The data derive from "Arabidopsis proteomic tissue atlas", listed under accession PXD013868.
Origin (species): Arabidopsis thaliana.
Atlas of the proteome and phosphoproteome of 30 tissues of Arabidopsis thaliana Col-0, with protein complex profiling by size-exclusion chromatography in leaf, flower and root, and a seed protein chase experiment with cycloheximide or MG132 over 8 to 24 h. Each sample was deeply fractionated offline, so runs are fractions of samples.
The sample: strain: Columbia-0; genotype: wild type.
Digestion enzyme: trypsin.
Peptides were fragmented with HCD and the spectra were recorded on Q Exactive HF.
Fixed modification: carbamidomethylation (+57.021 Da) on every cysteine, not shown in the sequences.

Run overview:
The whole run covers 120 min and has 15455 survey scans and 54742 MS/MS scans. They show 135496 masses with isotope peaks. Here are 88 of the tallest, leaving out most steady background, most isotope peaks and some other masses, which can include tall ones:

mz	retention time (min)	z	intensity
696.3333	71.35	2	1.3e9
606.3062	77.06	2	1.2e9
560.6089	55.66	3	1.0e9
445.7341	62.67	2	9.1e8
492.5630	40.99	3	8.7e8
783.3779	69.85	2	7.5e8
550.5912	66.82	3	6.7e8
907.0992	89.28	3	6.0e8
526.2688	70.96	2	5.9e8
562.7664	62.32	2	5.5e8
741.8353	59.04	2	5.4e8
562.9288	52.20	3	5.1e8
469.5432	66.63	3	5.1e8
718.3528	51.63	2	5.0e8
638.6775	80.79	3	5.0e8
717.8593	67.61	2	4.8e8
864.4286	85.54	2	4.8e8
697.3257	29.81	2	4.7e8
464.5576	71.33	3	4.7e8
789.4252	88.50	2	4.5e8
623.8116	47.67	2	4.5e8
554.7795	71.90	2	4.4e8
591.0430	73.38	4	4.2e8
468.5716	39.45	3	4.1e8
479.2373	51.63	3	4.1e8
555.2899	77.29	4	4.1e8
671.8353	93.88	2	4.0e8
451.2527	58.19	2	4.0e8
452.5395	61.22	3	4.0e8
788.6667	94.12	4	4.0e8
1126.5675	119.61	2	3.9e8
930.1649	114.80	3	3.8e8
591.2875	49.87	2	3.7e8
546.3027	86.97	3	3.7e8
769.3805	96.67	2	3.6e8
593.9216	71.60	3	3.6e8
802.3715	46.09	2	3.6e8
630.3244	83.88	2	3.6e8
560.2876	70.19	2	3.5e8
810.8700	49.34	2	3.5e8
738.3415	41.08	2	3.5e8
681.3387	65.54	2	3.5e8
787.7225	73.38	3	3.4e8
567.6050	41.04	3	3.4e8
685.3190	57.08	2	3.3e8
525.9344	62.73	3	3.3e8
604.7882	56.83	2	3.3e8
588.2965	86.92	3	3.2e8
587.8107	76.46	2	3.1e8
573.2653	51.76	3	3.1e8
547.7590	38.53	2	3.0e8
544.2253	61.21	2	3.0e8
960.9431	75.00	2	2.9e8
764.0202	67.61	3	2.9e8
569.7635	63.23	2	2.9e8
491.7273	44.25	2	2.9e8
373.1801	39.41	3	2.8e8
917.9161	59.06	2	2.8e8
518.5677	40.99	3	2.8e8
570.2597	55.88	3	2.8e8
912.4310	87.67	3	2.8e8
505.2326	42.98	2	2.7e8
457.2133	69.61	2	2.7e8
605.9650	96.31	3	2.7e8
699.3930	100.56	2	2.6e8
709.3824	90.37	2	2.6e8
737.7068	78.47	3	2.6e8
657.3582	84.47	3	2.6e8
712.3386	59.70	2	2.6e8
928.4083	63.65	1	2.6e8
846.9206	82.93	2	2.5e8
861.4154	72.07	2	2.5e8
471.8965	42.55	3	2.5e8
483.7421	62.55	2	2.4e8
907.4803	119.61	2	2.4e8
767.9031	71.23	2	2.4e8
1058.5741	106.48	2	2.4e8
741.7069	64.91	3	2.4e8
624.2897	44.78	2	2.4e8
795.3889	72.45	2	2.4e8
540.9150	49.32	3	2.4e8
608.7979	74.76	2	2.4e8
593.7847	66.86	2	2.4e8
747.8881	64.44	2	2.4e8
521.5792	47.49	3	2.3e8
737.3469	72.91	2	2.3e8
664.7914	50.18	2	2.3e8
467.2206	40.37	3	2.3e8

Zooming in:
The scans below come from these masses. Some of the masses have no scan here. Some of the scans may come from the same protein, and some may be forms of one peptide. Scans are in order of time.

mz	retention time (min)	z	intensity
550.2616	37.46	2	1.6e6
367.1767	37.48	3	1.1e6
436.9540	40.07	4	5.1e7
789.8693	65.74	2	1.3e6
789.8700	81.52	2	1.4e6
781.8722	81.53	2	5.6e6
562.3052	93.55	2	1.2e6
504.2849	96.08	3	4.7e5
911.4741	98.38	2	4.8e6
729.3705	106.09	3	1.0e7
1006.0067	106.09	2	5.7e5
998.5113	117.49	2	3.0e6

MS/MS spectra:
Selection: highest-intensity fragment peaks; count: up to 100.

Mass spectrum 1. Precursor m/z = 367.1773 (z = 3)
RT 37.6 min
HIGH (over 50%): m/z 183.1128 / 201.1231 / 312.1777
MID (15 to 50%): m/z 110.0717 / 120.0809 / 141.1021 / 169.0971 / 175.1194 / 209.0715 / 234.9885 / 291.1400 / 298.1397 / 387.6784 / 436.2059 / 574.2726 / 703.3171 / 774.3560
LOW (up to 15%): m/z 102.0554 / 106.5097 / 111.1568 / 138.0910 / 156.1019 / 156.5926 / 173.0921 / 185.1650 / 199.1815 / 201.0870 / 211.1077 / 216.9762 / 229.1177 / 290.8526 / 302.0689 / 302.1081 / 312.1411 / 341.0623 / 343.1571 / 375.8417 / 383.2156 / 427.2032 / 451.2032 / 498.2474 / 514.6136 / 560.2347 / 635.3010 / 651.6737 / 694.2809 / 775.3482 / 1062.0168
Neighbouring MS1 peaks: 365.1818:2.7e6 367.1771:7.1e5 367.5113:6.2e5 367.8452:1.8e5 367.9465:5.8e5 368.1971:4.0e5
Candidate: EVPAEFDHR, 99%
From: TIR domain-containing protein (AN1_LOCUS5376, A0A654EKS7)
Fragment assignments:
y2 312.1777
a2 201.1231
y7+++ 291.1400
y6 774.3560
int PA-CO 141.1021
int PA 169.0971
y1 175.1194
y5 703.3171
y6++ 387.6784
y7++ 436.2059
imm H 110.0717
y4 574.2726
int PAE 298.1397
imm F 120.0809
int AE-CO 173.0921
b2 229.1177
a1 102.0554
int AE 201.0870
y3 427.2032
b2-H2O 211.1077
y2++ 156.5926
int PAEFD 560.2347
y5-H2O++ 343.1571

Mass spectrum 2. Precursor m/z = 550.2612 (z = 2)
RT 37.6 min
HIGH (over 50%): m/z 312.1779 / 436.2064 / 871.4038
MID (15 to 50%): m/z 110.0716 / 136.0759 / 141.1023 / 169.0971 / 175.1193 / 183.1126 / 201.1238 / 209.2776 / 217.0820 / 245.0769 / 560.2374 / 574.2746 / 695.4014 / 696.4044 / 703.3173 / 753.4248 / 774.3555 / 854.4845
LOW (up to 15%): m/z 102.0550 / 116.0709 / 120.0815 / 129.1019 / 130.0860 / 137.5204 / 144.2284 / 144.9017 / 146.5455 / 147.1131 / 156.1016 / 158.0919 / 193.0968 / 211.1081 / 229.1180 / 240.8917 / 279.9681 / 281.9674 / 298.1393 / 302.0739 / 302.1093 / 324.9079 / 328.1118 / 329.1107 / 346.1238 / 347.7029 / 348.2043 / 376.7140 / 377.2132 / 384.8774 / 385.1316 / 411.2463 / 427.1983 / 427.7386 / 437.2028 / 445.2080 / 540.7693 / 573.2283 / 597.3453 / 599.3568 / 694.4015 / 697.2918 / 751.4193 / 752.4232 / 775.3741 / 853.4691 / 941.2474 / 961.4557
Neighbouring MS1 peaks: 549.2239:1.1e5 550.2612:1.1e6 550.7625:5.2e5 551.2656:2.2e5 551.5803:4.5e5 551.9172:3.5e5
Same neutral mass as scan 1, at another charge and at about the same time. The peaks in common include that scan's b2, y1, y2, y4, y5, y6 and y7++.
Candidate: EVPAEFDHR, 99%
From: TIR domain-containing protein (AN1_LOCUS5376, A0A654EKS7)
Fragment assignments:
y7++ 436.2064
y2 312.1779
y7 871.4038
a2 201.1238
y6 774.3555
imm H 110.0716
y1 175.1193
y5 703.3173
int PA 169.0971
int PAEFD 560.2374
y4 574.2746
int PA-CO 141.1023
int PAE 298.1393
b2 229.1180
a1 102.0550
b2-H2O 211.1081
int PAEFDH 697.2918
imm F 120.0815
int PAEF 445.2080
y1-NH3 158.0919

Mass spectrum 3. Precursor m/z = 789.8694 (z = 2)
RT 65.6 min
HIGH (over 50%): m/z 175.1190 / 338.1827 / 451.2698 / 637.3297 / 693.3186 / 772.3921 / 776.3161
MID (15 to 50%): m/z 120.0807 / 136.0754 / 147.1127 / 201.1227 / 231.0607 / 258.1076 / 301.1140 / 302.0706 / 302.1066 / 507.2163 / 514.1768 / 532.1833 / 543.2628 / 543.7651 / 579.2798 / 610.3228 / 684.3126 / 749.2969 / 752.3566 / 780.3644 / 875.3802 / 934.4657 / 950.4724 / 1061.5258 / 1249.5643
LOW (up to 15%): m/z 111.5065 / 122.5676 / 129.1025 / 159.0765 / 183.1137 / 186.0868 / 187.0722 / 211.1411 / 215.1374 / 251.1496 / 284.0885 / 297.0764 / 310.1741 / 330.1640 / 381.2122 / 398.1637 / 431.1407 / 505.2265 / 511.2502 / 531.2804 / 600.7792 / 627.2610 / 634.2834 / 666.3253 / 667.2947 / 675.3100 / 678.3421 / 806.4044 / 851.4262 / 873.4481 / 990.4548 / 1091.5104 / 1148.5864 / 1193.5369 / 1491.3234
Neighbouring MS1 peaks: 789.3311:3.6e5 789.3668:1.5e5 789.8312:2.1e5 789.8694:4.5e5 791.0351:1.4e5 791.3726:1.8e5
Candidate: DDAETIQQVEGM[Oxidation]VK, 90%
From: Probable methyltransferase PMT26 (At5g64030, Q8L7V3)
Fragment assignments:
y8 934.4657
b5-H2O 514.1768
b5 532.1833
y5 579.2798
b2 231.0607
y1 147.1127
y7 806.4044
y1-H2O 129.1025
b6-H2O 627.2610
y10 1148.5864
b4 431.1407
b3-H2O 284.0885
y6 678.3421
y12-NH3++ 666.3253
Probably mixed in: ADAAGTTSDLYMAYK [z=2] - b2 187.0722, b3 258.1076, y2 310.1741, y3 381.2122, y8 990.4548, y9 1091.5104

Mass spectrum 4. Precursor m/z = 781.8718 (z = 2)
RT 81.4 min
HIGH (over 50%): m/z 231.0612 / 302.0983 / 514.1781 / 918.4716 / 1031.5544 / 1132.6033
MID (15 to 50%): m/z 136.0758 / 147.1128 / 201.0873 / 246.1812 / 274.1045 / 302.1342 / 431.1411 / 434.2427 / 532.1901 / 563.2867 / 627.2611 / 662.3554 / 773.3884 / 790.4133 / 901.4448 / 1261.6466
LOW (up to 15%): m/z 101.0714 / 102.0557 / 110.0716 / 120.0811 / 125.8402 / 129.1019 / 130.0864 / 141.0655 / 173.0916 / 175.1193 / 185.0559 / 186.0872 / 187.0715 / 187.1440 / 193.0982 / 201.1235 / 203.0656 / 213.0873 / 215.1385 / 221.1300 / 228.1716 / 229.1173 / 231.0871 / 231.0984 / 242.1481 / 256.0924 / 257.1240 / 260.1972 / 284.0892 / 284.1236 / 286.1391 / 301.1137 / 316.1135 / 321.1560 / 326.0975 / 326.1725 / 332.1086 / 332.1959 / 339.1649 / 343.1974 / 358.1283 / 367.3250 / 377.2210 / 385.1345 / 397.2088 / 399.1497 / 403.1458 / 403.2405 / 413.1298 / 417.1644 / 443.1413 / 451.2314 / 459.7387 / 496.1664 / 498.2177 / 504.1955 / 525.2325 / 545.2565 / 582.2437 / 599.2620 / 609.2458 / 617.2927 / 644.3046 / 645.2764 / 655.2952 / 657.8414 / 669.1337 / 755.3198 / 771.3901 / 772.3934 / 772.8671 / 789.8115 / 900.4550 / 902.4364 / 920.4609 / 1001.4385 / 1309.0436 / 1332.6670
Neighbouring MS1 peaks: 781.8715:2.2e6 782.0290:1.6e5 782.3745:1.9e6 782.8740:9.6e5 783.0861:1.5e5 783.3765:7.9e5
Relative to scan 3, the neutral mass is about 16.00 Da lighter. Recurring here: scan 3's b2, b4, b5 and y1. Moved by the same mass: scan 3's y5 to 563.2867, y6 to 662.3554, y7 to 790.4133, y8 to 918.4716, y10 to 1132.6033.
Candidate: DDAETIQQVEGMVK, 99%
From: Probable methyltransferase PMT26 (At5g64030, Q8L7V3)
Fragment assignments:
y8 918.4716
y10 1132.6033
b3 302.0983
b5-H2O 514.1781
y9 1031.5544
b2 231.0612
y4 434.2427
y7 790.4133
int AE 201.0873
y5 563.2867
b5 532.1901
y8-NH3 901.4448
y6 662.3554
y1 147.1128
b6-H2O 627.2611
b4 431.1411
int AET 302.1342
y2 246.1812
a3 274.1045
y7-NH3 773.3884
y11 1261.6466
int AET-H2O 284.1236
a4 403.1458
y1-NH3 130.0864
y1-H2O 129.1019
b4-H2O 413.1298
b6 645.2764
y8-H2O 900.4550
int DAE 316.1135
int ET-H2O 213.0873
a2 203.0656
int TI-CO 187.1440
int DA 187.0715
int VE-CO 201.1235
int VE 229.1173
int TI 215.1385
b3-H2O 284.0892
precursor-H2O++ 772.8671
int AE-CO 173.0916
y3 377.2210
int ET 231.0984
int IQ 242.1481
y8++ 459.7387
imm Q 101.0714
y12-H2O++ 657.8414
imm E 102.0557
a5 504.1955
int VEG 286.1391
int DAET 417.1644
b7-H2O 755.3198
int QQ 257.1240
int TIQ 343.1974
y2-H2O 228.1716

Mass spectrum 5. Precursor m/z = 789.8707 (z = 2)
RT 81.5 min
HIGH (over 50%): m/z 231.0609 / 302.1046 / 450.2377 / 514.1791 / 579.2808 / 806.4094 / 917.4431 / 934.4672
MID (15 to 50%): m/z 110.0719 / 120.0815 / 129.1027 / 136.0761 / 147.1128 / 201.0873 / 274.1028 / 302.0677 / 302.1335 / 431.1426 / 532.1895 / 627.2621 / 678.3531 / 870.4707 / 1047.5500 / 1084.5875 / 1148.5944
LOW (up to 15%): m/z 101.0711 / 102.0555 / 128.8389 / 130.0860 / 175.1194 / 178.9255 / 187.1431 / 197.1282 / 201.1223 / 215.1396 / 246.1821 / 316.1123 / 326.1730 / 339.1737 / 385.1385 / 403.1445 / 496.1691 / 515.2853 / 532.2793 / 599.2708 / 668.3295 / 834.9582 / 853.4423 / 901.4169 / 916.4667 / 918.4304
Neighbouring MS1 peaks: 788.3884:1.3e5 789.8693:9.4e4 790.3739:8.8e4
Same precursor as scan 3, but 16 min later. Shared peaks include scan 3's b4, b5, y1, y5, y6, y7, y8 and y10.
Candidate: DDAETIQQVEGM[Oxidation]VK, 99%
From: Probable methyltransferase PMT26 (At5g64030, Q8L7V3)
Fragment assignments:
y8 934.4672
b5-H2O 514.1791
y7 806.4094
b2 231.0609
y5 579.2808
y4 450.2377
y8-NH3 917.4431
y9 1047.5500
y10 1148.5944
b5 532.1895
y6 678.3531
int AE 201.0873
b6-H2O 627.2621
b4 431.1426
y1-H2O 129.1027
int AET 302.1335
y8-CH4SO 870.4707
y1 147.1128
a3 274.1028
y2 246.1821
int TI 215.1396
int DAE 316.1123
int TI-CO 187.1431
y1-NH3 130.0860
imm E 102.0555
int TI-H2O 197.1282
y5-CH4SO 515.2853
a4 403.1445
imm Q 101.0711

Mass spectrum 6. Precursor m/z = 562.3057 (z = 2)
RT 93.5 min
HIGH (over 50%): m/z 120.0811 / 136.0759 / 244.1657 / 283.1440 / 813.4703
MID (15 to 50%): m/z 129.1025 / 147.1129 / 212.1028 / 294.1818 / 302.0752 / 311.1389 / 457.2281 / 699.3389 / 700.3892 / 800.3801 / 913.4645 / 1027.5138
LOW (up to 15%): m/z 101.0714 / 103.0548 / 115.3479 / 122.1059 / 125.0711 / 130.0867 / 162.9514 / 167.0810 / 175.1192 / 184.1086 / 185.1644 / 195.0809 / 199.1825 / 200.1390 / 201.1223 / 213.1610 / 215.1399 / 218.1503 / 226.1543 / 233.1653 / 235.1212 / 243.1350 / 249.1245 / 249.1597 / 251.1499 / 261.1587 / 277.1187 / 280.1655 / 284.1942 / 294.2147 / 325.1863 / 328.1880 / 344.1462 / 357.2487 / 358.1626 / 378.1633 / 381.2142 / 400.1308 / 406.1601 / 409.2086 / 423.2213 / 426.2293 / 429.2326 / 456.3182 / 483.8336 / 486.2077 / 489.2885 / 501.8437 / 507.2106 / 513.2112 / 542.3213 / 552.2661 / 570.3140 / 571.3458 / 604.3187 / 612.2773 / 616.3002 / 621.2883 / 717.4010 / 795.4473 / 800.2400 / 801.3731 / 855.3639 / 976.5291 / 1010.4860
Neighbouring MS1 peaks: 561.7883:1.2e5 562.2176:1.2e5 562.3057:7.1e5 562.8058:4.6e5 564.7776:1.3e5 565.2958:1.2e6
Candidate: FYLEDVLPK, 99%
From: Protein EMBRYO SAC DEVELOPMENT ARREST 30 (EDA30, F4J2C8)
Fragment assignments:
imm F 120.0811
a2 283.1440
imm Y 136.0759
y7 813.4703
y2 244.1657
b2 311.1389
y6 700.3892
y1-H2O 129.1025
y1 147.1129
int LEDV 457.2281
y8 976.5291
y1-NH3 130.0867
y5 571.3458
y3 357.2487
y4 456.3182
int EDV 344.1462
y2-H2O 226.1543
int LE-CO 215.1399
int LED 358.1626
int DVL 328.1880
int VL 213.1610
int VL-CO 185.1644
int LE 243.1350

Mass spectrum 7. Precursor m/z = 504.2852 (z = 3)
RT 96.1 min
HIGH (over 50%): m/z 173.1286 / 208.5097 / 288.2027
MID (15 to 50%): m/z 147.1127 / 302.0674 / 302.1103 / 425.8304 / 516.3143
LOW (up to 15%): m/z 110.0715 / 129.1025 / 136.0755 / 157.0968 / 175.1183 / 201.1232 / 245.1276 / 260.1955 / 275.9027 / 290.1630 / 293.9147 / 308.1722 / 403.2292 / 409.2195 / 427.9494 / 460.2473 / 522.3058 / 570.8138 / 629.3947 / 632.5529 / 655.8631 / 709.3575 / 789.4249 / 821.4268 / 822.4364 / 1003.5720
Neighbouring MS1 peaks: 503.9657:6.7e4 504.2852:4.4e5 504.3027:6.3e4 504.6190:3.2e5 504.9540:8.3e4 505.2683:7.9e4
Candidate: SLGLHTLCLLDIR, 99%
From: Probable diphthine methyl ester synthase (At4g31790, O81769)
Fragment assignments:
a2 173.1286
y2 288.2027
y4 516.3143
int GLH 308.1722
b2 201.1232
y3 403.2292
imm H 110.0715
y6 789.4249
y8 1003.5720
y1 175.1183
y11++ 655.8631
y5 629.3947
int GLHT 409.2195
y9++ 570.8138

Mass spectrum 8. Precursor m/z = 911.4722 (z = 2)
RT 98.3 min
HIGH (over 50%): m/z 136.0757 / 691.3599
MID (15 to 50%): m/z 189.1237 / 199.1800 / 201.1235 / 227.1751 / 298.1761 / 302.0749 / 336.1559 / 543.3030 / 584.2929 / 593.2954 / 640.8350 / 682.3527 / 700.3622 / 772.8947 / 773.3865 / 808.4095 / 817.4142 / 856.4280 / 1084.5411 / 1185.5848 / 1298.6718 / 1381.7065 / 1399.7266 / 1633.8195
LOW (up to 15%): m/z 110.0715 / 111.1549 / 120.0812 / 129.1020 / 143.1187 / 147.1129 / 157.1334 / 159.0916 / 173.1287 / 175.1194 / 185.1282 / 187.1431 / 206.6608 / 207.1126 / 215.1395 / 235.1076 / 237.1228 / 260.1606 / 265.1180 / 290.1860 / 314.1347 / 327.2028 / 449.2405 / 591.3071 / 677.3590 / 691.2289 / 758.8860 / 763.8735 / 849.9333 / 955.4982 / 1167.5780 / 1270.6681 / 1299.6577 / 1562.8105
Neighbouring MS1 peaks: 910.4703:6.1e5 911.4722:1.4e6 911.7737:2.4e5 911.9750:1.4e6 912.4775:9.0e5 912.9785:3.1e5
Candidate: SIWRPSEVETLTYAIG, 99%
From: Probable methyltransferase PMT26 (At5g64030, Q8L7V3)
Fragment assignments:
imm Y 136.0757
b12-H2O++ 691.3599
b12++ 700.3622
b12-H2O 1381.7065
b9 1084.5411
b10++ 593.2954
b12 1399.7266
b14++ 817.4142
b11-H2O++ 640.8350
int TYA 336.1559
b10-H2O++ 584.2929
b13-H2O++ 772.8947
b14 1633.8195
b11 1298.6718
b4 543.3030
b10 1185.5848
b13-NH3++ 773.3865
b7 856.4280
y2 189.1237
b2 201.1235
b14-H2O++ 808.4095
b8 955.4982
b10-H2O 1167.5780
int AI 185.1282
int TL 215.1395
a2 173.1287
int TY-CO 237.1228
int YA 235.1076
int TY 265.1180
imm W 159.0916
int LTYA 449.2405
int AI-CO 157.1334
int YA-CO 207.1126
int PSE 314.1347
int TL-CO 187.1431
y3 260.1606

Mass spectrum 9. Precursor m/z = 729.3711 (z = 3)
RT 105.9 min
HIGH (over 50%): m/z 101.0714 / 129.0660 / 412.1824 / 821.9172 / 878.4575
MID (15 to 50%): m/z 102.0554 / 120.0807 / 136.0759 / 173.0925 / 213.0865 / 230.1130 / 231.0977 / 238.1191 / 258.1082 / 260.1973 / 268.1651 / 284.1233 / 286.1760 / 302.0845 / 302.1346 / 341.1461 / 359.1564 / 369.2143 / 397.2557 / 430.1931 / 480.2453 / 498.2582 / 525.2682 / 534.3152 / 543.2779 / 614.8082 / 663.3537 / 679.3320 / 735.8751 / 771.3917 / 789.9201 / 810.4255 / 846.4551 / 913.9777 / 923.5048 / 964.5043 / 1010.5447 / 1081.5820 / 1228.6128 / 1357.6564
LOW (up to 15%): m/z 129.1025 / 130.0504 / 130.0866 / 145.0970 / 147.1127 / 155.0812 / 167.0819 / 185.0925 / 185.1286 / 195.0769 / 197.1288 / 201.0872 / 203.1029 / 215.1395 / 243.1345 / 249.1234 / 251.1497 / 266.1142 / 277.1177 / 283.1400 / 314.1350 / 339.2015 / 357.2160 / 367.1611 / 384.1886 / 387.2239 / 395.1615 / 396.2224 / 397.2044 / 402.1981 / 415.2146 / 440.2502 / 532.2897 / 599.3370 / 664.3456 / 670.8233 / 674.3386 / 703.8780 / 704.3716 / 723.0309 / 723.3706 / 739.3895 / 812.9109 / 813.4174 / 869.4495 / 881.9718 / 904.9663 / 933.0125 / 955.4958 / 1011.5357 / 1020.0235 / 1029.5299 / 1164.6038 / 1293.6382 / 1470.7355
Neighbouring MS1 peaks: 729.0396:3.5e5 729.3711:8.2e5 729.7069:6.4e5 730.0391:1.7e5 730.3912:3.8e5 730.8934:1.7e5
Candidate: not identified
Seems to contain ions of: GAETALTALEM[Oxidation]ASLFEHHLK [z=3] - b2 129.0660, y1 147.1127, b3 258.1082, y2 260.1973, b4 359.1564, y3 397.2557, b5 430.1931, y4 534.3152, b6 543.2779, y5 663.3537, y6 810.4255, y7 923.5048, y8 1010.5447, y9 1081.5820, y10 1228.6128, y11 1357.6564, y12 1470.7355

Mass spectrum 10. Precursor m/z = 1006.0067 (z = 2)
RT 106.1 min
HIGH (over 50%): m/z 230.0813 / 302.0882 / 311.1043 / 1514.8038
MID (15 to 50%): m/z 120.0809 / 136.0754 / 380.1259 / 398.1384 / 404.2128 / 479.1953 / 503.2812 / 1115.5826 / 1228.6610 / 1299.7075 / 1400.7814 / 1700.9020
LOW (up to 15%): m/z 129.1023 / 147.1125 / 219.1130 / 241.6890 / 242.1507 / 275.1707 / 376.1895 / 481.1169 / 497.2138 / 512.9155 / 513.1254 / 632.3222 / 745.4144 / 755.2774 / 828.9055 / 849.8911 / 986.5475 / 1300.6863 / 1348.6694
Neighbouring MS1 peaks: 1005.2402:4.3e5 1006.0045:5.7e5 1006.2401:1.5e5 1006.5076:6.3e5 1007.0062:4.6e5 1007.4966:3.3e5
Candidate: YM[Oxidation]SVNTAIEQLLEVEQK, 99%
From: Probable diphthine methyl ester synthase (At4g31790, O81769)
Fragment assignments:
b2 311.1043
y13 1514.8038
y9 1115.5826
y11 1299.7075
y4 503.2812
b4-H2O 479.1953
imm Y 136.0754
b3-H2O 380.1259
y3 404.2128
y10 1228.6610
b3 398.1384
y15 1700.9020
y6 745.4144
y5 632.3222
y8 986.5475
y1 147.1125
y2 275.1707
y1-H2O 129.1023
int QL 242.1507

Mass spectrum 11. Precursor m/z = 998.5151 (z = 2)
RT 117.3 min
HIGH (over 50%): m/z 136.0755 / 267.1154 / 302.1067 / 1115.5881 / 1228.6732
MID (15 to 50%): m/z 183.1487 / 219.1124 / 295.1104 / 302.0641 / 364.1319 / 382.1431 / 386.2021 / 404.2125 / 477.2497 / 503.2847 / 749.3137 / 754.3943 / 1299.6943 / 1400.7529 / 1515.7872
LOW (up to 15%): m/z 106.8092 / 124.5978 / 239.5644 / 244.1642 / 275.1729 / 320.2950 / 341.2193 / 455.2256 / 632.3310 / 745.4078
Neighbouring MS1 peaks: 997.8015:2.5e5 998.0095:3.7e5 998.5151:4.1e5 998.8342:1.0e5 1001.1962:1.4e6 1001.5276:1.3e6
Candidate: YMSVNTAIEQLLEVEQK isolated at M+1, 85%; else YMSVN[Deamidated]TAIEQLLEVEQK, 10%
Either deamidation, or the instrument picked a heavier isotope.
From: Probable diphthine methyl ester synthase (At4g31790, O81769)
Fragment assignments (top candidate):
a2 267.1154
y9 1115.5881
y10 1228.6732
imm Y 136.0755
b2 295.1104
b3-H2O 364.1319
b3 382.1431
y3 404.2125
y4 503.2847
y11 1299.6943
y12 1400.7529
y3-H2O 386.2021
b7-H2O 749.3137
y2 275.1729
y6 745.4078
y5 632.3310

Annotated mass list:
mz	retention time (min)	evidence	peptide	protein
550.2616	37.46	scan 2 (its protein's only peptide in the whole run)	EVPAEFDHR	TIR domain-containing protein (A0A654EKS7) (rests on one peptide)
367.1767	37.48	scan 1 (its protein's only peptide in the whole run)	EVPAEFDHR	TIR domain-containing protein (A0A654EKS7) (rests on one peptide)
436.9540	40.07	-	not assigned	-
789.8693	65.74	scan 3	DDAETIQQVEGM[Oxidation]VK	At5g64030
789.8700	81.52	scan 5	DDAETIQQVEGM[Oxidation]VK	At5g64030
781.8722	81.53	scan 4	DDAETIQQVEGMVK	At5g64030
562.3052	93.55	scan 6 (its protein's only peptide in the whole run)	FYLEDVLPK	EDA30 (rests on one peptide)
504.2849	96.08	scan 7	SLGLHTLCLLDIR	At4g31790
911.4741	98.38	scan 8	SIWRPSEVETLTYAIG	At5g64030
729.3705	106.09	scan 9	not assigned	-
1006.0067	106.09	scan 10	YM[Oxidation]SVNTAIEQLLEVEQK	At4g31790
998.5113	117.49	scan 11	YMSVNTAIEQLLEVEQK isolated at M+1	At4g31790

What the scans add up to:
- Scans 3, 4, 5 and 8: 2 peptides of Probable methyltransferase PMT26 (At5g64030, Q8L7V3). These scans cover residues 778-791 and 814-829 of its 829 residues.
- Scans 7, 10 and 11: 2 peptides of Probable diphthine methyl ester synthase (At4g31790, O81769). These scans cover residues 159-171 and 193-209 of its 277 residues.